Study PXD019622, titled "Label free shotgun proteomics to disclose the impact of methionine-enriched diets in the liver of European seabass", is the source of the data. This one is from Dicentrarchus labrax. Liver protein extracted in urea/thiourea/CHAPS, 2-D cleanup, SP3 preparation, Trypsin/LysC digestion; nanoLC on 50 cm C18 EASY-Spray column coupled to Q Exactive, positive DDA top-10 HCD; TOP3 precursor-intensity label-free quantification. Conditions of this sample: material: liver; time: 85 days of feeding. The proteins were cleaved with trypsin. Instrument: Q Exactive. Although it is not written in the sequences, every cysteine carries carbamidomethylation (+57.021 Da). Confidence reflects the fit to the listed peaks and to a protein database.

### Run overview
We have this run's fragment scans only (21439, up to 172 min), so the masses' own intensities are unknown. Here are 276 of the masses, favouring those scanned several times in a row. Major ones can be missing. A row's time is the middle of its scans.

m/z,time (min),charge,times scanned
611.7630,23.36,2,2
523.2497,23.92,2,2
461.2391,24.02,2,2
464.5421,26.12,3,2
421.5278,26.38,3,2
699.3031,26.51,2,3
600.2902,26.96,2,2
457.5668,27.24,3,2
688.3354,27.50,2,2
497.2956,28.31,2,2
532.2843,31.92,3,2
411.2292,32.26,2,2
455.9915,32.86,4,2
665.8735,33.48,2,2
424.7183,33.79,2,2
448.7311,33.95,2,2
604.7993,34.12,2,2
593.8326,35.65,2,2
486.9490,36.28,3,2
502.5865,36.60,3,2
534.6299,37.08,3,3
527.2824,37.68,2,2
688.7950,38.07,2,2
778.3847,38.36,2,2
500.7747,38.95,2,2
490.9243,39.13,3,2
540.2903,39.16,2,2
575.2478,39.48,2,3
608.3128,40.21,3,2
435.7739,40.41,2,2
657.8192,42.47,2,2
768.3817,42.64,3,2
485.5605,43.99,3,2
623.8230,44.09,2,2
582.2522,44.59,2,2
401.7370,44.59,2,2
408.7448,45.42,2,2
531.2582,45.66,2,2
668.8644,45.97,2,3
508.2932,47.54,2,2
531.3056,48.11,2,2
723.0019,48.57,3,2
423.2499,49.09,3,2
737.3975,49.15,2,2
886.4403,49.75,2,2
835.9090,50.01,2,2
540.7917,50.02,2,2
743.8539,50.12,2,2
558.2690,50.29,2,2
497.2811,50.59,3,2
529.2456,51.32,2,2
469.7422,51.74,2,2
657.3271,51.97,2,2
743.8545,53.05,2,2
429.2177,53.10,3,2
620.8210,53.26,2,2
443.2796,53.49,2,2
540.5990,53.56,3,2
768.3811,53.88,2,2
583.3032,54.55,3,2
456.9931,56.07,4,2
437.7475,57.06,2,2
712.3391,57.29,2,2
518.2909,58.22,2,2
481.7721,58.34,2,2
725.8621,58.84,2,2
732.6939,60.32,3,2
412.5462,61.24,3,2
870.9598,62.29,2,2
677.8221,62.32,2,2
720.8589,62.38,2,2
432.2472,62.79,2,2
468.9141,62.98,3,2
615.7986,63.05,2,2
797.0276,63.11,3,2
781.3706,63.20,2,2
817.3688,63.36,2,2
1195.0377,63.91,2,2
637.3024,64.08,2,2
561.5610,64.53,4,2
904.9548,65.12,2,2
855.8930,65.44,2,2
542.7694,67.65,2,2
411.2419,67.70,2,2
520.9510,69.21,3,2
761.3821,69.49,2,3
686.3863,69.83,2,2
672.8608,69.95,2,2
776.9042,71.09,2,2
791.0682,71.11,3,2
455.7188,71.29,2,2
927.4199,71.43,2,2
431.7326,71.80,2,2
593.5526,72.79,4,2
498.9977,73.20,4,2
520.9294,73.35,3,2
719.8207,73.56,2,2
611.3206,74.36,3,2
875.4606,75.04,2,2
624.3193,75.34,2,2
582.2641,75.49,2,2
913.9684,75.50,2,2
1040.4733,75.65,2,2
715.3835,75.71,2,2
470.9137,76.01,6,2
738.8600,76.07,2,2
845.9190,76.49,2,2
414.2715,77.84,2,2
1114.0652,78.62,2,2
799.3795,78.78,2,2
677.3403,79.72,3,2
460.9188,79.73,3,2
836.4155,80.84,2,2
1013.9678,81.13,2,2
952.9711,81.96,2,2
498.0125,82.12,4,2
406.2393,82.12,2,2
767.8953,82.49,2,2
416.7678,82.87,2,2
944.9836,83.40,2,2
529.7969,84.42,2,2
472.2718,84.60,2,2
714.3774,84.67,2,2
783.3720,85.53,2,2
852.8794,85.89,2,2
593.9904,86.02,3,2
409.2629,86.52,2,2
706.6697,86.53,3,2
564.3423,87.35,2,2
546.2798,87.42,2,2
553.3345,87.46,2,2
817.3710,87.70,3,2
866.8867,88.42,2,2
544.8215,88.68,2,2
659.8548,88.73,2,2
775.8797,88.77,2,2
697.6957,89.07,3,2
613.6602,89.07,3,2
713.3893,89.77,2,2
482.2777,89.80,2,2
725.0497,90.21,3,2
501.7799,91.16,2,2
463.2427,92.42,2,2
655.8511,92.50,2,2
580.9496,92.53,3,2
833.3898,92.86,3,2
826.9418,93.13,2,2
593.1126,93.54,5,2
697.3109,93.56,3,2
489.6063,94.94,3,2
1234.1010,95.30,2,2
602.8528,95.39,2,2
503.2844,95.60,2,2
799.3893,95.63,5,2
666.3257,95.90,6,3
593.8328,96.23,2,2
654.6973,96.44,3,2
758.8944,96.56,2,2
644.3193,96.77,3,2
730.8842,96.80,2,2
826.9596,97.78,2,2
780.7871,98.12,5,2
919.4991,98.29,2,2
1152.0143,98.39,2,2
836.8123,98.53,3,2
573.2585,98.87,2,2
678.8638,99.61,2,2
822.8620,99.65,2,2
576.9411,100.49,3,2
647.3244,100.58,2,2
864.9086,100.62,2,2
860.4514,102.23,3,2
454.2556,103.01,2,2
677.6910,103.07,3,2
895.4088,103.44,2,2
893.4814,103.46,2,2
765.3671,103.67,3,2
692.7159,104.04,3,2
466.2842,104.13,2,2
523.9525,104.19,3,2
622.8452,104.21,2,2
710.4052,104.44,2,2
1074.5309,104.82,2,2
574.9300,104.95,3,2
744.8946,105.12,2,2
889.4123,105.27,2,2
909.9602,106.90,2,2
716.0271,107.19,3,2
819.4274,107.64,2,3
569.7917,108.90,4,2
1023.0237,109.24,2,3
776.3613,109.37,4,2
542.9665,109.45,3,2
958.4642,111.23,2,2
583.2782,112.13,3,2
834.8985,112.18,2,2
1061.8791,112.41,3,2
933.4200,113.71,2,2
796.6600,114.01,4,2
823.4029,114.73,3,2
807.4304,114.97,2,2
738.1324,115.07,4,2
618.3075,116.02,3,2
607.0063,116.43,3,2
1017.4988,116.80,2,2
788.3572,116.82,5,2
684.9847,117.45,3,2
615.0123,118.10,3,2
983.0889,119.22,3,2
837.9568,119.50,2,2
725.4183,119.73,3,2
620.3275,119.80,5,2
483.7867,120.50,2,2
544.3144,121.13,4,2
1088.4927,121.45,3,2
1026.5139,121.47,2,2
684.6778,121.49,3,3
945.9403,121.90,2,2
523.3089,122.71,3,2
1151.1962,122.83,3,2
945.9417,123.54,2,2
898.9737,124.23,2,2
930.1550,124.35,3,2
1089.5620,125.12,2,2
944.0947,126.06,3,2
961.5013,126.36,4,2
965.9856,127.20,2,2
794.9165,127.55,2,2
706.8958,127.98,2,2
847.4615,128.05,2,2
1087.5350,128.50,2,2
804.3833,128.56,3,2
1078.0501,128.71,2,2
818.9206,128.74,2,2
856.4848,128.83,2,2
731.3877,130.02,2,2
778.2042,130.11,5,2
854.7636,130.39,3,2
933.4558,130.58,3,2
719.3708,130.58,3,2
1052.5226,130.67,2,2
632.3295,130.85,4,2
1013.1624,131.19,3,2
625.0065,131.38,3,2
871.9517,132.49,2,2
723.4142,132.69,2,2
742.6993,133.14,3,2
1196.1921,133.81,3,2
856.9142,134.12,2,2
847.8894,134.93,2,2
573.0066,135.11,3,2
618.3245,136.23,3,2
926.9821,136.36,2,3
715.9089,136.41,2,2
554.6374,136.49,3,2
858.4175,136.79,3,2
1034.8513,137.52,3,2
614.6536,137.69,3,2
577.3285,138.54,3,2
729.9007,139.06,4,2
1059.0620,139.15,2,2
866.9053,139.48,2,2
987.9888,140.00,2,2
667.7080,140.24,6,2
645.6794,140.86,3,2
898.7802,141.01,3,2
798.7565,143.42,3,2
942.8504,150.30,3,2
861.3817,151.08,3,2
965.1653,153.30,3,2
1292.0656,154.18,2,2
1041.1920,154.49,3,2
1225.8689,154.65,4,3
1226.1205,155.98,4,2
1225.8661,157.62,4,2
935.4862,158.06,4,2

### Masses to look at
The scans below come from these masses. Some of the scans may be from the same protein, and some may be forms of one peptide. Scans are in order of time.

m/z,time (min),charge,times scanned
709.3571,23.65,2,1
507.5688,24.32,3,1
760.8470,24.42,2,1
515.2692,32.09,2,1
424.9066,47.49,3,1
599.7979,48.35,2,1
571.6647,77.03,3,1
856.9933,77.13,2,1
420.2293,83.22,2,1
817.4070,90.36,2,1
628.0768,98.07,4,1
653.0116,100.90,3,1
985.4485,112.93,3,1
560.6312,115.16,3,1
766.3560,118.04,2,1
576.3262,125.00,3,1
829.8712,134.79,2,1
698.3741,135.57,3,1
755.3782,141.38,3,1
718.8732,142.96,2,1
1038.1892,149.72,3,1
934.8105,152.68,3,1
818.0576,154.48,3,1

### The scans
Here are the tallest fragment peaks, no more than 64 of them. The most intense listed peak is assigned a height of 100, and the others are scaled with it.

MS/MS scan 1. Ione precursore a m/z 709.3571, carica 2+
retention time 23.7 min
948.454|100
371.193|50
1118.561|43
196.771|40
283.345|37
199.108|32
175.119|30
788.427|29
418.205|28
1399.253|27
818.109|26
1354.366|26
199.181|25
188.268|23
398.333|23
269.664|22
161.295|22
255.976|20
Proposed peptides:
1. TPTAVCLKENER (confidence 99%)
Assigned peaks: 175.119 y1; 199.108 b2; 371.193 b4; 418.205 y3; 788.427 y6; 948.454 y7; 1118.561 y9

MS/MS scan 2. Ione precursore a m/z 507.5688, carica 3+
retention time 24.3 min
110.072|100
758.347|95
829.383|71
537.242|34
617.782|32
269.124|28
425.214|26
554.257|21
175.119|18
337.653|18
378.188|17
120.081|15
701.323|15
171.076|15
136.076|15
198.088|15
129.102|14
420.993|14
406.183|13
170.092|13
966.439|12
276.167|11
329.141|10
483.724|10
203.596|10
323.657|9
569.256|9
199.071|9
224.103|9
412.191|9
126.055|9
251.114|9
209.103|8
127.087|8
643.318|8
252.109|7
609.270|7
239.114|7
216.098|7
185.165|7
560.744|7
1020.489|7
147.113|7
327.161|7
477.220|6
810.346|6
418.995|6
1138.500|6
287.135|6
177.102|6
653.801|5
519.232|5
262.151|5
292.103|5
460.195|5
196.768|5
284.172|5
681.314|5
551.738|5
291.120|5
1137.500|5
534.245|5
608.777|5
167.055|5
Proposed peptides:
1. QSAPGNHAGFEYSR (confidence 99%)
Assigned peaks: 110.072 H immonium; 120.081 F immonium; 136.076 Y immonium; 175.119 y1; 198.088 b2-H2O; 199.071 b2-NH3; 209.103 int(HA); 216.098 b2; 252.109 int(NH); 262.151 y2; 269.124 b3-H2O; 287.135 b3; 337.653 b7-H2O++; 406.183 int(PGNH); 412.191 y11+++; 425.214 y3; 477.220 int(PGNHA); 483.724 y8++; 534.245 int(PGNHAG); 537.242 b6-H2O; 554.257 y4; 560.744 y10-NH3++; 569.256 y10++; 608.777 y11-H2O++; 609.270 y11-NH3++; 617.782 y11++; 701.323 y5; 758.347 y6; 829.383 y7; 966.439 y8; 1137.500 y10; 1138.500 y10 13C

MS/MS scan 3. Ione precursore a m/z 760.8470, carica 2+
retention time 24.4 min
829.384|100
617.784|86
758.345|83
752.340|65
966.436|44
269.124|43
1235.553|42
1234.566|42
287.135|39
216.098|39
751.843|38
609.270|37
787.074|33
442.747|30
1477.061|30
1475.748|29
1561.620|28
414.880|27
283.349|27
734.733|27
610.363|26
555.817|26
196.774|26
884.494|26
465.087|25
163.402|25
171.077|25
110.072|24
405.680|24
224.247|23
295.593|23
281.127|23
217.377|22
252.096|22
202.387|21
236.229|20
The same neutral mass as scan 2, at another charge and at about the same time. The peaks in common include scan 2's b2, b3, y6, y7, y8 and y11++.
Proposed peptides:
1. QSAPGNHAGFEYSR (confidence 90%)
Assigned peaks: 110.072 H immonium; 216.098 b2; 269.124 b3-H2O; 287.135 b3; 609.270 y11-NH3++; 617.784 y11++; 751.843 parent-H2O++; 752.340 parent-NH3++; 758.345 y6; 829.384 y7; 966.436 y8; 1234.566 y11

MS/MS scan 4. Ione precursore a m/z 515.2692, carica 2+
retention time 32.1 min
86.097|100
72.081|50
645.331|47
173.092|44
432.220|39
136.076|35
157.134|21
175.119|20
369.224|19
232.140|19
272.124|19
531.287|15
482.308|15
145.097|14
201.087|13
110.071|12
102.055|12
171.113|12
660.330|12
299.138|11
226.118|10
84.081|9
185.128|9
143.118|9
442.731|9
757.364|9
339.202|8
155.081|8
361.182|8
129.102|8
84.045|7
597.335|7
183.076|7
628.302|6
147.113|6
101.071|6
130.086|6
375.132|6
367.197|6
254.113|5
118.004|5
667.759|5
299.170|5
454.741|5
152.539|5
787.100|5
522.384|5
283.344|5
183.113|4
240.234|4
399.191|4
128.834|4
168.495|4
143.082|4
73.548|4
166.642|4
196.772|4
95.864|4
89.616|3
Proposed peptides:
1. EAAINVAEGR (confidence 99%)
Assigned peaks: 72.081 V immonium; 84.045 E-H2O immonium; 86.097 L/I immonium; 102.055 a1; 143.082 int(AA); 143.118 int(VA-CO); 157.134 int(AI-CO); 171.113 int(VA); 173.092 a2; 175.119 y1; 183.076 b2-H2O; 185.128 int(AI); 201.087 b2; 232.140 y2; 254.113 b3-H2O; 272.124 b3; 299.170 int(AIN); 361.182 y3; 367.197 b4-H2O; 432.220 y4; 531.287 y5; 628.302 y6-NH3; 645.331 y6

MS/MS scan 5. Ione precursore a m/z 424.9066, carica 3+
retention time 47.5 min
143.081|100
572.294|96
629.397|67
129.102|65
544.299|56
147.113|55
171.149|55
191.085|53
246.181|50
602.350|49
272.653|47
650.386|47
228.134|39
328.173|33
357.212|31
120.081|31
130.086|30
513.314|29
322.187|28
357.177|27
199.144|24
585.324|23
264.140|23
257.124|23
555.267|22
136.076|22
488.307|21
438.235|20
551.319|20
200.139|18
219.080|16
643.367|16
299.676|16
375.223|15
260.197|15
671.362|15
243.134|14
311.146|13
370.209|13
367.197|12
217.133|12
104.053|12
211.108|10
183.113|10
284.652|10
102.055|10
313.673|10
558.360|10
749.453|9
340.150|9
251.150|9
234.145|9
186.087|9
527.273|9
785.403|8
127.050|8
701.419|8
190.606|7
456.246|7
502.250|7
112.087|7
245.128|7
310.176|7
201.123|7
Proposed peptides:
1. GNRPFVNLEVK (confidence 99%)
Assigned peaks: 102.055 E immonium; 112.087 R-NH3 immonium; 120.081 F immonium; 129.102 y1-H2O; 130.086 y1-NH3; 147.113 y1; 246.181 y2; 311.146 b3-NH3; 328.173 b3; 357.177 int(NLE); 357.212 y3-H2O; 375.223 y3; 456.246 int(VNLE); 488.307 y4; 544.299 a5; 551.319 y9++; 555.267 b5-NH3; 572.294 b5; 585.324 y5-NH3; 602.350 y5; 643.367 a6; 671.362 b6; 701.419 y6; 785.403 b7
Likely interfering peptide: VVVLAGYK [z=2] - 199.144 b2; 310.176 y2; 367.197 y3; 438.235 y4; 650.386 y6; 749.453 y7

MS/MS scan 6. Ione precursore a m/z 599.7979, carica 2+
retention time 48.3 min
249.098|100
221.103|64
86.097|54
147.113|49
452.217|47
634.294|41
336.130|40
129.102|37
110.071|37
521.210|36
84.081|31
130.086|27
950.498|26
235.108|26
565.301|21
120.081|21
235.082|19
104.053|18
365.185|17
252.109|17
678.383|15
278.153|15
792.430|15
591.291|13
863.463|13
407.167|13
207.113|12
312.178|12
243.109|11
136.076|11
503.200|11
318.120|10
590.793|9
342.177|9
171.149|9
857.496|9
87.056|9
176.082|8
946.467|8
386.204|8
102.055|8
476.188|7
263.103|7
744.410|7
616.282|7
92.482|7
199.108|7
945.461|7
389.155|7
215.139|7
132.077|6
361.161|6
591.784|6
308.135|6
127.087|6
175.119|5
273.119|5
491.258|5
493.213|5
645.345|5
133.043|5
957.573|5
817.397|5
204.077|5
Proposed peptides:
1. [Gln->pyro-Glu]-QHSANLISSMK (confidence 99%)
Assigned peaks: 84.081 K-NH3 immonium; 86.097 L/I immonium; 87.056 N immonium; 104.053 M immonium; 110.071 H immonium; 129.102 y1-H2O; 130.086 y1-NH3; 147.113 y1; 221.103 a2; 249.098 b2; 273.119 int(SAN); 278.153 y2; 308.135 a3; 318.120 b3-H2O; 336.130 b3; 365.185 y3; 386.204 int(SANL); 389.155 b4-H2O; 407.167 b4; 452.217 y4; 493.213 a5; 503.200 b5-H2O; 521.210 b5; 565.301 y5; 590.793 parent-H2O++; 591.291 parent-H2O++ 13C; 616.282 b6-H2O; 634.294 b6; 678.383 y6; 792.430 y7; 863.463 y8; 950.498 y9

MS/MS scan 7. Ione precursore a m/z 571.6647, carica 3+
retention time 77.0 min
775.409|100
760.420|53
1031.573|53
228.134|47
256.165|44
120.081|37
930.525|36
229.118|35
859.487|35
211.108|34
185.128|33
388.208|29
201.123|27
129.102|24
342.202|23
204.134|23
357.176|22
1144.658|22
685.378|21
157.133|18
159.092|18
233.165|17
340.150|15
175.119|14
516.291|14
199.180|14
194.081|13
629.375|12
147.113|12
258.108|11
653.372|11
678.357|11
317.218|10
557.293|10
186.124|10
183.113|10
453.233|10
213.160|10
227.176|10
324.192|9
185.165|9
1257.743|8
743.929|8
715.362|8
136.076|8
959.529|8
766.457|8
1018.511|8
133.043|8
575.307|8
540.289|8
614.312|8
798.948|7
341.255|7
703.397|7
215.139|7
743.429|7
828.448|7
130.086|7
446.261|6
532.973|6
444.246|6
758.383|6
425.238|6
Proposed peptides:
1. VQEVLLTAVGKEELGK (confidence 99%)
Assigned peaks: 129.102 y1-H2O; 130.086 y1-NH3; 147.113 y1; 185.165 int(VL-CO); 186.124 y2-H2O; 199.180 int(LL-CO); 201.123 int(EV-CO); 204.134 y2; 211.108 b2-NH3; 213.160 int(VL); 215.139 int(LT); 227.176 int(LL); 228.134 b2; 229.118 int(EV); 258.108 int(QE); 317.218 y3; 324.192 int(EVL-H2O); 340.150 b3-NH3; 342.202 int(EVL); 357.176 b3; 446.261 y4; 516.291 y10++; 557.293 y5-H2O; 575.307 y5; 629.375 y12++; 703.397 y6; 743.429 y14++; 743.929 y14++ 13C; 760.420 y7; 798.948 y15-NH3++; 859.487 y8; 930.525 y9; 1031.573 y10; 1144.658 y11; 1257.743 y12

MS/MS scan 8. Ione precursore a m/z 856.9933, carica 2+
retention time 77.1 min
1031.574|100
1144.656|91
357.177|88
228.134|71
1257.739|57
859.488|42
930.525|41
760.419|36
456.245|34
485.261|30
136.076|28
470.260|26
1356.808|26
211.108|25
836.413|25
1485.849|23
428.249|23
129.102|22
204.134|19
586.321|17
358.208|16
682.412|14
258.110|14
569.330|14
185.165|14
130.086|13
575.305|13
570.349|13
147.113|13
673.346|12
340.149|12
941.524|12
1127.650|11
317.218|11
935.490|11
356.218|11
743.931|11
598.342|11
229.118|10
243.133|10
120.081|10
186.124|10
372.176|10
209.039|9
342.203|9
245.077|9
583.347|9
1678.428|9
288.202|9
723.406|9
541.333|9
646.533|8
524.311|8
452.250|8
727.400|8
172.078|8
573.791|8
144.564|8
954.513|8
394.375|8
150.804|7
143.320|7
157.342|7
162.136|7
Same neutral mass as scan 7, in a different charge state and at about the same time. Recurring here: scan 7's y3, y5, y7, y8, y9, y10, y11 and y12.
Proposed peptides:
1. VQEVLLTAVGKEELGK (confidence 99%)
Assigned peaks: 129.102 y1-H2O; 130.086 y1-NH3; 147.113 y1; 186.124 y2-H2O; 204.134 y2; 211.108 b2-NH3; 228.134 b2; 229.118 int(EV); 243.133 int(EL); 258.110 int(QE); 317.218 y3; 340.149 b3-NH3; 342.203 int(EVL); 357.177 b3; 372.176 int(EEL); 428.249 y4-H2O; 456.245 b4; 470.260 int(QEVL); 541.333 a5; 569.330 b5; 575.305 y5; 682.412 b6; 760.419 y7; 859.488 y8; 930.525 y9; 1031.574 y10; 1144.656 y11; 1257.739 y12; 1356.808 y13; 1485.849 y14

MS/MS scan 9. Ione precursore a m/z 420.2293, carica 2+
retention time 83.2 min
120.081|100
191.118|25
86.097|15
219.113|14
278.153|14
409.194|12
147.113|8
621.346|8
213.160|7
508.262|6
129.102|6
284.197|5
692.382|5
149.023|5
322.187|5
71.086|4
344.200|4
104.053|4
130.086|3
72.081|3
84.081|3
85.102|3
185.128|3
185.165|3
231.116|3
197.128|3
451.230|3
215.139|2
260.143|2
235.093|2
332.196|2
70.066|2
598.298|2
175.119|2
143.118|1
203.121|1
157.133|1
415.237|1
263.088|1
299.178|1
Proposed peptides:
1. FALVMMK (confidence 99%)
Assigned peaks: 72.081 V immonium; 84.081 K-NH3 immonium; 86.097 L/I immonium; 104.053 M immonium; 120.081 F immonium; 129.102 y1-H2O; 130.086 y1-NH3; 147.113 y1; 157.133 int(AL-CO); 185.128 int(AL); 185.165 int(LV-CO); 191.118 a2; 203.121 int(VM-CO); 213.160 int(LV); 219.113 b2; 231.116 int(VM); 235.093 int(MM-CO); 260.143 y2-H2O; 263.088 int(MM); 278.153 y2; 284.197 int(ALV); 332.196 b3; 344.200 int(LVM); 409.194 y3; 415.237 int(ALVM); 508.262 y4; 621.346 y5; 692.382 y6

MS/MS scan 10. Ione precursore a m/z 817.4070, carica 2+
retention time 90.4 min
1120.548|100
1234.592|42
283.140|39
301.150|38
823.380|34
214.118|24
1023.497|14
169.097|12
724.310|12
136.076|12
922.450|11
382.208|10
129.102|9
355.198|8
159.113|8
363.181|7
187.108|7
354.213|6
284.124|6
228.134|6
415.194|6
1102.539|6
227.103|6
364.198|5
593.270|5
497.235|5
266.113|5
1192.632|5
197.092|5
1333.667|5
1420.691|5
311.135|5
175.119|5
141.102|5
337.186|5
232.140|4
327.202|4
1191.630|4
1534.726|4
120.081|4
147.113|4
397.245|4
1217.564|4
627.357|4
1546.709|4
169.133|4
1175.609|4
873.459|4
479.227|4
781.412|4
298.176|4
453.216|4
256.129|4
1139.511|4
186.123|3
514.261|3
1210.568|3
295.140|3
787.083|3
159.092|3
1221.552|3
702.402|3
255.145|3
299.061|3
Proposed peptides:
1. VNSVNPTVVMTEMGR (confidence 99%)
Assigned peaks: 159.113 int(SV-CO); 169.097 int(SV-H2O); 175.119 y1; 186.123 a2; 187.108 int(SV); 197.092 b2-NH3; 214.118 b2; 232.140 y2; 283.140 b3-H2O; 284.124 b3-NH3; 298.176 int(PTV); 301.150 b3; 363.181 y3; 382.208 b4-H2O; 397.245 int(PTVV); 415.194 int(NSVN); 453.216 y8-NH3++; 497.235 b5-NH3; 514.261 b5; 593.270 y5; 724.310 y6; 823.380 y7; 922.450 y8; 1023.497 y9; 1102.539 y10-H2O; 1120.548 y10; 1217.564 y11-NH3; 1234.592 y11; 1333.667 y12; 1420.691 y13; 1534.726 y14

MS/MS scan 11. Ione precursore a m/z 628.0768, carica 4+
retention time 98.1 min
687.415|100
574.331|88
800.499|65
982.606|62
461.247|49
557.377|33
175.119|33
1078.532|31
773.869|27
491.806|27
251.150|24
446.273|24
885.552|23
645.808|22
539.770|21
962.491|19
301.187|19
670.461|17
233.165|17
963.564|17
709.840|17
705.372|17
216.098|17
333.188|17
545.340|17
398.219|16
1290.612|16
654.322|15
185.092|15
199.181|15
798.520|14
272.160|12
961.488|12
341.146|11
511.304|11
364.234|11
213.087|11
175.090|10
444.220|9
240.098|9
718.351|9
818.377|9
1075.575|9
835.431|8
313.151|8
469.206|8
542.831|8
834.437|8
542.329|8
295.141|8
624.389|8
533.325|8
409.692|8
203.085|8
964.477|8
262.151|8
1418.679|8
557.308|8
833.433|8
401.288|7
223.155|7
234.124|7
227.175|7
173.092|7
Proposed peptides:
1. FIHLLHSDDPDQQYLILNTAR (confidence 99%)
Assigned peaks: 173.092 int(TA); 175.119 y1; 185.092 int(DP-CO); 199.181 int(LL-CO); 213.087 int(DP); 216.098 int(NT); 223.155 int(IH-CO); 227.175 int(LL); 233.165 a2; 251.150 int(IH); 341.146 int(PDQ); 364.234 int(IHL); 398.219 b3; 444.220 y4-NH3; 461.247 y4; 469.206 int(PDQQ); 511.304 b4; 539.770 b9++; 557.308 y5-NH3; 574.331 y5; 624.389 b5; 645.808 b11++; 687.415 y6; 709.840 b12++; 773.869 b13++; 800.499 y7; 963.564 y8; 1078.532 b9; 1290.612 b11; 1418.679 b12

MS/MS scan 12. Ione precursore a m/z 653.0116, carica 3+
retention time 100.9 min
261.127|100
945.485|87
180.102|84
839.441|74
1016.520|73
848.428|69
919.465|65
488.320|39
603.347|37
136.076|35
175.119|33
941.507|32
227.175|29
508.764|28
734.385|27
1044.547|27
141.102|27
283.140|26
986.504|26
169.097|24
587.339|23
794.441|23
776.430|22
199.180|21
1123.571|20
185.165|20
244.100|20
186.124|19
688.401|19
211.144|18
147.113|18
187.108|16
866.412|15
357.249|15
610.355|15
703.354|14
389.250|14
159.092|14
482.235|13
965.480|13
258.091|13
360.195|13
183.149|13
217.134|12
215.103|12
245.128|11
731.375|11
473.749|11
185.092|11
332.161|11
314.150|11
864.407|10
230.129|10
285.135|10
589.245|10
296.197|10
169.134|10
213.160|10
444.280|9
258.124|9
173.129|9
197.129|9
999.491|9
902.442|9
Proposed peptides:
1. VDGKPLPSFPANMDVLTR (confidence 99%)
Assigned peaks: 175.119 y1; 186.124 y3-H2O++; 187.108 a2; 215.103 b2; 283.140 int(PAN); 314.150 int(PSF-H2O); 332.161 int(PSF); 389.250 y3; 488.320 y4; 508.764 y9++; 603.347 y5; 610.355 b6; 734.385 y6; 776.430 b8-H2O; 794.441 b8; 848.428 y7; 902.442 y8-NH3; 919.465 y8; 941.507 b9; 999.491 y9-NH3; 1016.520 y9

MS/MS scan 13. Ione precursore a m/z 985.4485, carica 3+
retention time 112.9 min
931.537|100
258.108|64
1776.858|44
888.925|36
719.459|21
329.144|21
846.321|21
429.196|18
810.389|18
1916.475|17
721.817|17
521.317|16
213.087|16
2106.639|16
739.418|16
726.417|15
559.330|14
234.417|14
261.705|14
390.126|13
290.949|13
Proposed peptides:
1. DAAAEYDELAEPQDFQDDPDVVAFRK (confidence 60%)
2. another sequence or form (confidence 40%)
Assigned peaks: 213.087 int(DP); 258.108 b3; 329.144 b4; 429.196 int(DELA); 521.317 y4; 719.459 y6; 888.925 y15++; 931.537 y8; 1776.858 y15

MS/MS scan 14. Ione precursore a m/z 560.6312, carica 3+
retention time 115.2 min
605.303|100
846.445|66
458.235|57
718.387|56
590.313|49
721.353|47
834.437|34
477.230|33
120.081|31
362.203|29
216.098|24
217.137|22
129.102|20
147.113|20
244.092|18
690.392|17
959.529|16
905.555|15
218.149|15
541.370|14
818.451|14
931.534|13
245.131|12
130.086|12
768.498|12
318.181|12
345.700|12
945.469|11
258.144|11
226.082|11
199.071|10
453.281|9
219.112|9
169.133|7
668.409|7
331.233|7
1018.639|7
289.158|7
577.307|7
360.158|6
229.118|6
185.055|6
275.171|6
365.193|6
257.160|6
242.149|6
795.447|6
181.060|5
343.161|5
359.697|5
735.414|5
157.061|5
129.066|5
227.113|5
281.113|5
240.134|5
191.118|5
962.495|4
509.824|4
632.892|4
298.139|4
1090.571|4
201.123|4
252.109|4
Proposed peptides:
1. SRVDFLQLMIDSQK (confidence 99%)
Assigned peaks: 120.081 F immonium; 129.102 y1-H2O; 130.086 y1-NH3; 147.113 y1; 201.123 int(ID-CO); 216.098 int(SQ); 217.137 int(LM-CO); 227.113 b2-NH3; 229.118 int(ID); 242.149 int(LQ); 245.131 int(LM); 257.160 y2-H2O; 258.144 y2-NH3; 275.171 y2; 359.697 b6++; 360.158 int(MID); 362.203 y3; 458.235 b4; 477.230 y4; 577.307 a5; 590.313 y5; 605.303 b5; 690.392 a6; 718.387 b6; 721.353 y6; 818.451 a7; 834.437 y7; 846.445 b7; 931.534 a8; 945.469 y8-NH3; 959.529 b8; 962.495 y8; 1090.571 b9

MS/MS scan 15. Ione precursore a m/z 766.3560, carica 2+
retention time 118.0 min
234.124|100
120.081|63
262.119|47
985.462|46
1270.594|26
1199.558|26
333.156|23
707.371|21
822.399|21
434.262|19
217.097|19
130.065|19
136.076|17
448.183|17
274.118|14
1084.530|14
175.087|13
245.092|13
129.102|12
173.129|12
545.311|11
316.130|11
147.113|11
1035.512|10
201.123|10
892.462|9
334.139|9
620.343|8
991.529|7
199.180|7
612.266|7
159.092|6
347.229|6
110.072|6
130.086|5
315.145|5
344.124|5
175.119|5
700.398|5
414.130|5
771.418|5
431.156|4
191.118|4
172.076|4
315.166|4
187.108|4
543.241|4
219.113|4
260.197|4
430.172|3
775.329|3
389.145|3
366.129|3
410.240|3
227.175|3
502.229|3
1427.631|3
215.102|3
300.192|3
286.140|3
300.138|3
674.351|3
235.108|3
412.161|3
Proposed peptides:
1. NFADVYDSWSSIK (confidence 99%)
Assigned peaks: 120.081 F immonium; 129.102 y1-H2O; 130.086 y1-NH3; 136.076 Y immonium; 147.113 y1; 159.092 W immonium; 173.129 int(SI-CO); 187.108 int(DV-CO); 191.118 int(FA-CO); 201.123 int(SI); 215.102 int(DV); 219.113 int(FA); 234.124 a2; 245.092 b2-NH3; 260.197 y2; 262.119 b2; 274.118 int(SW); 286.140 int(ADV); 315.145 b3-H2O; 316.130 b3-NH3; 333.156 b3; 334.139 int(FAD); 347.229 y3; 366.129 int(YDS); 389.145 int(DSW); 430.172 b4-H2O; 431.156 b4-NH3; 434.262 y4; 448.183 b4; 620.343 y5; 707.371 y6; 822.399 y7; 985.462 y8; 1084.530 y9; 1199.558 y10; 1270.594 y11

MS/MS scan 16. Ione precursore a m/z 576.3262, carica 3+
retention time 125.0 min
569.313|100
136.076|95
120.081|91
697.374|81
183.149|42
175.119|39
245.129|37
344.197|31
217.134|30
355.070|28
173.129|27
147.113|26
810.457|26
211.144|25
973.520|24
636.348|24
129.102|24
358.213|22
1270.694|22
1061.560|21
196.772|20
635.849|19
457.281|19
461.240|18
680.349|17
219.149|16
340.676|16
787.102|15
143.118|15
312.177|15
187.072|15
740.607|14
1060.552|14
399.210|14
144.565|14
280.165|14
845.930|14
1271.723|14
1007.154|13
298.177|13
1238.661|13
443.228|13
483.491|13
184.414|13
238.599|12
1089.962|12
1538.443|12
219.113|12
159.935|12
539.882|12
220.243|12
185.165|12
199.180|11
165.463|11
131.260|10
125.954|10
Proposed peptides:
1. LPFVPLSYIQGLSHR (confidence 99%)
Assigned peaks: 120.081 F immonium; 136.076 Y immonium; 175.119 y1; 183.149 a2; 211.144 b2; 217.134 int(PF-CO); 245.129 int(PF); 280.165 int(PLS-H2O); 298.177 int(PLS); 312.177 y2; 340.676 y6-NH3++; 344.197 int(PFV); 358.213 b3; 399.210 y3; 457.281 b4; 461.240 int(PLSY); 569.313 y5; 635.849 y11++; 636.348 y11++ 13C; 680.349 y6-NH3; 697.374 y6; 810.457 y7; 973.520 y8; 1060.552 y9; 1270.694 y11

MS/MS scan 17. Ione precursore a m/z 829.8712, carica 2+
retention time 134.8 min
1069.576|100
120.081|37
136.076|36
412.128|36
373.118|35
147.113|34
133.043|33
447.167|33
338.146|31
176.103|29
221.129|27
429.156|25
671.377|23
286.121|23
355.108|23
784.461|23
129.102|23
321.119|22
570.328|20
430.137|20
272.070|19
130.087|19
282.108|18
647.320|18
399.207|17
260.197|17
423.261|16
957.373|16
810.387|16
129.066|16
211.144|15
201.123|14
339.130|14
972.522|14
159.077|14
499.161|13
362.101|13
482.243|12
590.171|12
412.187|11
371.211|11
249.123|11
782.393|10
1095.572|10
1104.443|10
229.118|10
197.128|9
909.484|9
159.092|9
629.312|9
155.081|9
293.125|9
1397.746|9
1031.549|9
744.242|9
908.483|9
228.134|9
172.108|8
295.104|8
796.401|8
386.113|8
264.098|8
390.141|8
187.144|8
Proposed peptides:
1. [Gln->pyro-Glu]-QCTGCPGMITFYIK (confidence 99%)
Assigned peaks: 120.081 F immonium; 129.102 y1-H2O; 130.087 y1-NH3; 133.043 C(cam) immonium; 136.076 Y immonium; 147.113 y1; 155.081 int(PG); 159.077 int(TG); 221.129 int(TF-CO); 249.123 int(TF); 260.197 y2; 272.070 b2; 286.121 int(PGM); 355.108 b3-H2O; 373.118 b3; 399.207 int(PGMI); 412.128 b4-H2O; 412.187 int(TFY); 423.261 y3; 430.137 b4; 570.328 y4; 590.171 b5; 647.320 int(PGMITF); 671.377 y5; 744.242 b7; 784.461 y6; 972.522 y8; 1069.576 y9

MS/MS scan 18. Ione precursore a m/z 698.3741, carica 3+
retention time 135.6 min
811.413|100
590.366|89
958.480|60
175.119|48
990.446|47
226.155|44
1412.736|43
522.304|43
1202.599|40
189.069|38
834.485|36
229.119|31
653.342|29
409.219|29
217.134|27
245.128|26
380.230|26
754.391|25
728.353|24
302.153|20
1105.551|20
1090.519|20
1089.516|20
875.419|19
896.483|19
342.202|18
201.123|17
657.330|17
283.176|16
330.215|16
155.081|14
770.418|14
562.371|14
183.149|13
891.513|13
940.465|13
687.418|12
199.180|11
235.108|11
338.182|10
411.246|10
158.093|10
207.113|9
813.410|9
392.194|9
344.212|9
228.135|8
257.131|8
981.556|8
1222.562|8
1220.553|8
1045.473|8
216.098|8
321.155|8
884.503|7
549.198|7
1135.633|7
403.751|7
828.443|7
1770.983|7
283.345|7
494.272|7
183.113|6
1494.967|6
Proposed peptides:
1. MGIPGPKPIPFFGTMLAYR (confidence 99%)
Assigned peaks: 155.081 int(PG); 158.093 y1-NH3; 175.119 y1; 189.069 b2; 207.113 int(AY-CO); 217.134 int(PF-CO); 226.155 int(PK); 235.108 int(AY); 245.128 int(PF); 283.176 int(GPK); 302.153 b3; 321.155 y2-NH3; 338.182 y2; 380.230 int(PGPK); 392.194 y3-NH3; 409.219 y3; 522.304 y4; 590.366 int(PGPKPI); 653.342 y5; 754.391 y6; 811.413 y7; 891.513 b9; 896.483 y16++; 940.465 y8-H2O; 958.480 y8; 1105.551 y9; 1135.633 b11; 1202.599 y10; 1412.736 y12
Likely interfering peptide: LDLLSDTNMVDFAMDVHR [z=3] - 229.119 b2; 342.202 b3; 411.246 y3; 728.353 y6; 875.419 y7; 990.446 y8; 1089.516 y9; 1220.553 y10

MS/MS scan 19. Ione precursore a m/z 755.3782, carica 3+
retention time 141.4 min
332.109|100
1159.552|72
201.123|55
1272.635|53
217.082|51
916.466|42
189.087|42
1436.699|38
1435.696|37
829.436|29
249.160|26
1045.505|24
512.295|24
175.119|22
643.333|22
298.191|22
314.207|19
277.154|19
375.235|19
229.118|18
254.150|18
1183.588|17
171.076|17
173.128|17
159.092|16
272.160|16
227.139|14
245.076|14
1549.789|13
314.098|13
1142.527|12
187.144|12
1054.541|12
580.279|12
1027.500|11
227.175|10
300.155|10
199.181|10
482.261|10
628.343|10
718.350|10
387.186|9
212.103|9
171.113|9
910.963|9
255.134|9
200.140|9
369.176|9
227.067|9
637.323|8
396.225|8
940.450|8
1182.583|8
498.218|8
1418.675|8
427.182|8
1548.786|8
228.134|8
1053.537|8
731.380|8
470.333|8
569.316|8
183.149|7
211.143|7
Proposed peptides:
1. SEDLASLLYLNESSVMHSLR (confidence 99%)
Assigned peaks: 173.128 int(SL-CO); 175.119 y1; 189.087 a2; 199.181 int(LL-CO); 200.140 int(LN-CO); 201.123 int(SL); 217.082 b2; 227.067 int(ED-H2O); 227.175 int(LL); 228.134 int(LN); 229.118 int(DL); 245.076 int(ED); 249.160 int(LY-CO); 254.150 int(LAS-H2O); 272.160 int(LAS); 277.154 int(LY); 300.155 int(DLA); 314.098 b3-H2O; 314.207 int(SLL); 332.109 b3; 375.235 y3; 387.186 int(DLAS); 427.182 b4-H2O; 498.218 b5-H2O; 512.295 y4; 580.279 y10++; 643.333 y5; 718.350 y12++; 829.436 b8; 916.466 y8; 1027.500 y9-H2O; 1045.505 y9; 1142.527 y10-NH3; 1159.552 y10; 1272.635 y11; 1418.675 b13-NH3; 1435.696 b13; 1436.699 b13 13C; 1548.786 y13; 1549.789 y13 13C

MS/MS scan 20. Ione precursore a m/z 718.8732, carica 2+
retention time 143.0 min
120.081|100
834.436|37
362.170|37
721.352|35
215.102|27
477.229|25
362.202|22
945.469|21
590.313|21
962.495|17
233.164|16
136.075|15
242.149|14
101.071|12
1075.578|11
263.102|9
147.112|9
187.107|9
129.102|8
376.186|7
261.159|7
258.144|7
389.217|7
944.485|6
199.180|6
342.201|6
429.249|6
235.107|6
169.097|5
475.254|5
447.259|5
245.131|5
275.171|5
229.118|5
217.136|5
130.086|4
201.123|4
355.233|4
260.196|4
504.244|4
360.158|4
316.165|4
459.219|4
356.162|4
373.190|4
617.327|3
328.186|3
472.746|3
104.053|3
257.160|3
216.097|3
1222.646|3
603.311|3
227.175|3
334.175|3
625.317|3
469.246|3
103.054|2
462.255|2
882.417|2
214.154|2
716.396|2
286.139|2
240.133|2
Against scan 14, the neutral mass is about 243.14 Da lighter. Recurring here: scan 14's y1, y2, y3, y4, y5, y6, y7 and y8. Moved by the same mass: that scan's b4 to 215.102 (b2 here), b5 to 362.170 (b3 here), b6 to 475.254 (b4 here), b7 to 603.311 (b5 here), b8 to 716.396 (b6 here).
Proposed peptides:
1. VDFLQLMIDSQK (confidence 99%)
Assigned peaks: 101.071 Q immonium; 104.053 M immonium; 120.081 F immonium; 129.102 y1-H2O; 130.086 y1-NH3; 147.112 y1; 187.107 a2; 201.123 int(ID-CO); 214.154 int(LQ-CO); 215.102 b2; 216.097 int(SQ); 217.136 int(LM-CO); 229.118 int(ID); 233.164 int(FL-CO); 235.107 int(DF-CO); 242.149 int(LQ); 245.131 int(LM); 257.160 y2-H2O; 258.144 y2-NH3; 261.159 int(FL); 263.102 int(DF); 275.171 y2; 334.175 a3; 355.233 int(LQL); 360.158 int(MID); 362.170 b3; 362.202 y3; 373.190 int(QLM); 376.186 int(DFL); 389.217 int(FLQ); 447.259 a4; 459.219 y4-H2O; 472.746 y8-H2O++; 475.254 b4; 477.229 y4; 504.244 int(DFLQ); 590.313 y5; 603.311 b5; 716.396 b6; 721.352 y6; 834.436 y7; 944.485 y8-H2O; 945.469 y8-NH3; 962.495 y8; 1075.578 y9; 1222.646 y10

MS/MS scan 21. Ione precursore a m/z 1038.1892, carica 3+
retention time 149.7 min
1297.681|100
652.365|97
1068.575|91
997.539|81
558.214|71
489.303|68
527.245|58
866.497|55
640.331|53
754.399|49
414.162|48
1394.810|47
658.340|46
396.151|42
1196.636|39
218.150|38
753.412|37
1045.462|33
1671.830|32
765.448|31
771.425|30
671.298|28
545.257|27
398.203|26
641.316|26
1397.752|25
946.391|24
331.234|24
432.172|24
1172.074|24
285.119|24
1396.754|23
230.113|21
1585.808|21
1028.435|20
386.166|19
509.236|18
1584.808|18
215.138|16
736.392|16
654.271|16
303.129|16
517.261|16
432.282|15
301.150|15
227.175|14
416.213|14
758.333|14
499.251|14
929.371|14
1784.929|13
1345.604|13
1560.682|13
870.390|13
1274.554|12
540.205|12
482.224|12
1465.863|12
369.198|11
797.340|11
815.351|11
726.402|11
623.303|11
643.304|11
Proposed peptides:
1. ESNTILLPSNSGDISGMVTQAMTIYGTLAK (confidence 99%)
Assigned peaks: 215.138 int(TI); 218.150 y2; 227.175 int(IL); 230.113 int(TQ); 301.150 int(TQA); 303.129 a3; 331.234 y3; 386.166 int(PSNS); 414.162 b4-H2O; 416.213 int(SNTI); 432.172 b4; 432.282 y4; 489.303 y5; 517.261 a5; 527.245 b5-H2O; 545.257 b5; 558.214 int(PSNSGD); 640.331 b6-H2O; 641.316 b6-NH3; 652.365 y6; 658.340 b6; 753.412 b7-H2O; 754.399 b7-NH3; 765.448 y7; 771.425 b7; 866.497 y8; 997.539 y9; 1068.575 y10; 1196.636 y11; 1297.681 y12; 1396.754 y13; 1397.752 y13 13C; 1584.808 y15; 1585.808 y15 13C; 1671.830 y16; 1784.929 y17

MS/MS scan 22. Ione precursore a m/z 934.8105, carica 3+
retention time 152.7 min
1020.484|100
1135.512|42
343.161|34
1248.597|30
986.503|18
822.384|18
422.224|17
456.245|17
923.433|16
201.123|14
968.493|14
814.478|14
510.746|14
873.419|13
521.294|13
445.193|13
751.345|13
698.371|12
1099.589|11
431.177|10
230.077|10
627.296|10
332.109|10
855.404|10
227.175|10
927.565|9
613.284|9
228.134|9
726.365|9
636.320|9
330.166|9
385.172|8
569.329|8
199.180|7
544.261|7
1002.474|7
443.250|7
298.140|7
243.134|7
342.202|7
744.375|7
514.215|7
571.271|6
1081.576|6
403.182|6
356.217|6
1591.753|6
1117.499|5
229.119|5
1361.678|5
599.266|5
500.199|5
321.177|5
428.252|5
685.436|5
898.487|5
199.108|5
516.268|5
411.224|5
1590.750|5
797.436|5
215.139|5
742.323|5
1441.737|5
Proposed peptides:
1. ISEDVTVELIINDILDPTADDVTSSK (confidence 99%)
Assigned peaks: 199.108 int(PT); 199.180 int(LI-CO); 201.123 b2; 215.139 int(EL-CO); 227.175 int(LI); 228.134 int(IN); 229.119 int(VE); 230.077 int(ND); 243.134 int(EL); 321.177 y3; 330.166 b3; 332.109 int(SED); 342.202 int(VEL); 343.161 int(IND); 356.217 int(ELI); 385.172 int(DPTA); 403.182 y8-NH3++; 422.224 y4; 431.177 int(SEDV); 443.250 int(TVEL); 445.193 b4; 456.245 int(IIND); 500.199 int(PTADD); 510.746 y10++; 516.268 a5; 521.294 y5; 544.261 b5; 599.266 int(PTADDV); 627.296 b6-H2O; 636.320 y6; 726.365 b7-H2O; 744.375 b7; 751.345 y7; 822.384 y8; 855.404 b8-H2O; 873.419 b8; 923.433 y9; 968.493 b9-H2O; 986.503 b9; 1002.474 y10-H2O; 1020.484 y10; 1081.576 b10-H2O; 1099.589 b10; 1117.499 y11-H2O; 1135.512 y11; 1248.597 y12; 1361.678 y13; 1441.737 b13; 1590.750 y15; 1591.753 y15 13C

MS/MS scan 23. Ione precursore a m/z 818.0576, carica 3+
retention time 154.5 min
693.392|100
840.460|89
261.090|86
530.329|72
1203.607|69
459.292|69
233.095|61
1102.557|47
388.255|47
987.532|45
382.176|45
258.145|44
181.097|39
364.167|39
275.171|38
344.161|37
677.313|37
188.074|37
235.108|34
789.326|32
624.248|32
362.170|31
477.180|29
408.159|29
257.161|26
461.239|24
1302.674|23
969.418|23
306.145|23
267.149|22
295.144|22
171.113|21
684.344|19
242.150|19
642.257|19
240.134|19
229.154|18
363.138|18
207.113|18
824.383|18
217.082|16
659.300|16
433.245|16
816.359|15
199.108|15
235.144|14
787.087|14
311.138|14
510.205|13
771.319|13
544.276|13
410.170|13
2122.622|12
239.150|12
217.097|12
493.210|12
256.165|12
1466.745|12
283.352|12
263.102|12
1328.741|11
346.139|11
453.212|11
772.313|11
Proposed peptides:
1. MEFSFFPTYVTDFFYAALQK (confidence 99%)
Assigned peaks: 171.113 int(PT-CO); 181.097 int(PT-H2O); 199.108 int(PT); 207.113 int(FS-CO); 217.082 int(TD); 217.097 int(FS-H2O); 233.095 a2; 235.108 int(FS); 242.150 int(LQ); 256.165 int(AAL); 257.161 y2-H2O; 258.145 y2-NH3; 261.090 b2; 263.102 int(DF); 267.149 int(FF-CO); 275.171 y2; 295.144 int(FF); 306.145 int(YAA); 311.138 int(FY); 344.161 int(PTY-H2O); 362.170 int(PTY); 364.167 int(FSF-H2O); 382.176 int(FSF); 388.255 y3; 408.159 b3; 410.170 int(DFF); 453.212 int(FYAA); 459.292 y4; 461.239 int(PTYV); 477.180 b4-H2O; 530.329 y5; 624.248 b5-H2O; 642.257 b5; 677.313 int(PTYVTD); 693.392 y6; 771.319 b6-H2O; 789.326 b6; 840.460 y7; 969.418 b8-H2O; 987.532 y8; 1102.557 y9; 1203.607 y10; 1302.674 y11

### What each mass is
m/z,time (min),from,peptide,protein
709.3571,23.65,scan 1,TPTAVCLKENER,hyou1
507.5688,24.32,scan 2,QSAPGNHAGFEYSR,cth
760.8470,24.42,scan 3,QSAPGNHAGFEYSR,cth
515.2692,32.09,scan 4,EAAINVAEGR,"Stomatin-like protein 2, mitochondrial (A0A8C4HAL1)"
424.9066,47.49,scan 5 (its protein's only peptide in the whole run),GNRPFVNLEVK,3CxxC-type domain-containing protein (A0A8C4H703) (rests on one peptide)
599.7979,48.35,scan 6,[Gln->pyro-Glu]-QHSANLISSMK,Cytochrome P450 3A (A0EPJ8)
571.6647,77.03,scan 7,VQEVLLTAVGKEELGK,hyou1
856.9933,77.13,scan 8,VQEVLLTAVGKEELGK,hyou1
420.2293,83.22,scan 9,FALVMMK,Cytochrome P450 3A (A0EPJ8)
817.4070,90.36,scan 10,VNSVNPTVVMTEMGR,Dicarbonyl/L-xylulose reductase (A0A8C4HM25)
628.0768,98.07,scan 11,FIHLLHSDDPDQQYLILNTAR,vps35
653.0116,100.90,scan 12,VDGKPLPSFPANMDVLTR,adssl
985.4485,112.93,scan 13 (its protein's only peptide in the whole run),DAAAEYDELAEPQDFQDDPDVVAFRK (uncertain),"dctn4, if the peptide is right (rests on one peptide)"
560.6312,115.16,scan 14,SRVDFLQLMIDSQK,Cytochrome P450 3A (A0EPJ8)
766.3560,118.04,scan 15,NFADVYDSWSSIK,gla
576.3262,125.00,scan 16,LPFVPLSYIQGLSHR,Calcium load-activated calcium channel (A0A8P4GNG2)
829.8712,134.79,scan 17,[Gln->pyro-Glu]-QCTGCPGMITFYIK,cth
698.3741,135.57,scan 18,MGIPGPKPIPFFGTMLAYR,Cytochrome P450 3A (A0EPJ8)
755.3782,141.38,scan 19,SEDLASLLYLNESSVMHSLR,myo18ab
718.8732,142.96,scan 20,VDFLQLMIDSQK,Cytochrome P450 3A (A0EPJ8)
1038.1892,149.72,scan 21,ESNTILLPSNSGDISGMVTQAMTIYGTLAK,"Stomatin-like protein 2, mitochondrial (A0A8C4HAL1)"
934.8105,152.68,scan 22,ISEDVTVELIINDILDPTADDVTSSK,hyou1
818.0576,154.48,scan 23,MEFSFFPTYVTDFFYAALQK,Cytochrome P450 3A (A0EPJ8)

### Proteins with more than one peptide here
- Scans 1, 7, 8 and 22: 3 peptides of Hypoxia up-regulated protein 1 (hyou1, A0A8C4DSY5). These scans cover residues 61-72, 383-398 and 677-702 of its 986 residues.
- Scans 2, 3 and 17: 2 peptides of Cystathionine gamma-lyase (cth, A0A8P4GIV2). These scans cover residues 55-68 and 313-326 of its 409 residues.
- Scans 4 and 21: 2 peptides of Stomatin-like protein 2, mitochondrial (A0A8C4HAL1). These scans cover residues 241-250 and 321-350 of its 375 residues.
- Scans 6, 9, 14, 18, 20 and 23: 6 peptides of Cytochrome P450 3A (A0EPJ8). These scans cover residues 36-54, 151-161, 236-255, 267-280 and 450-456 of its 504 residues.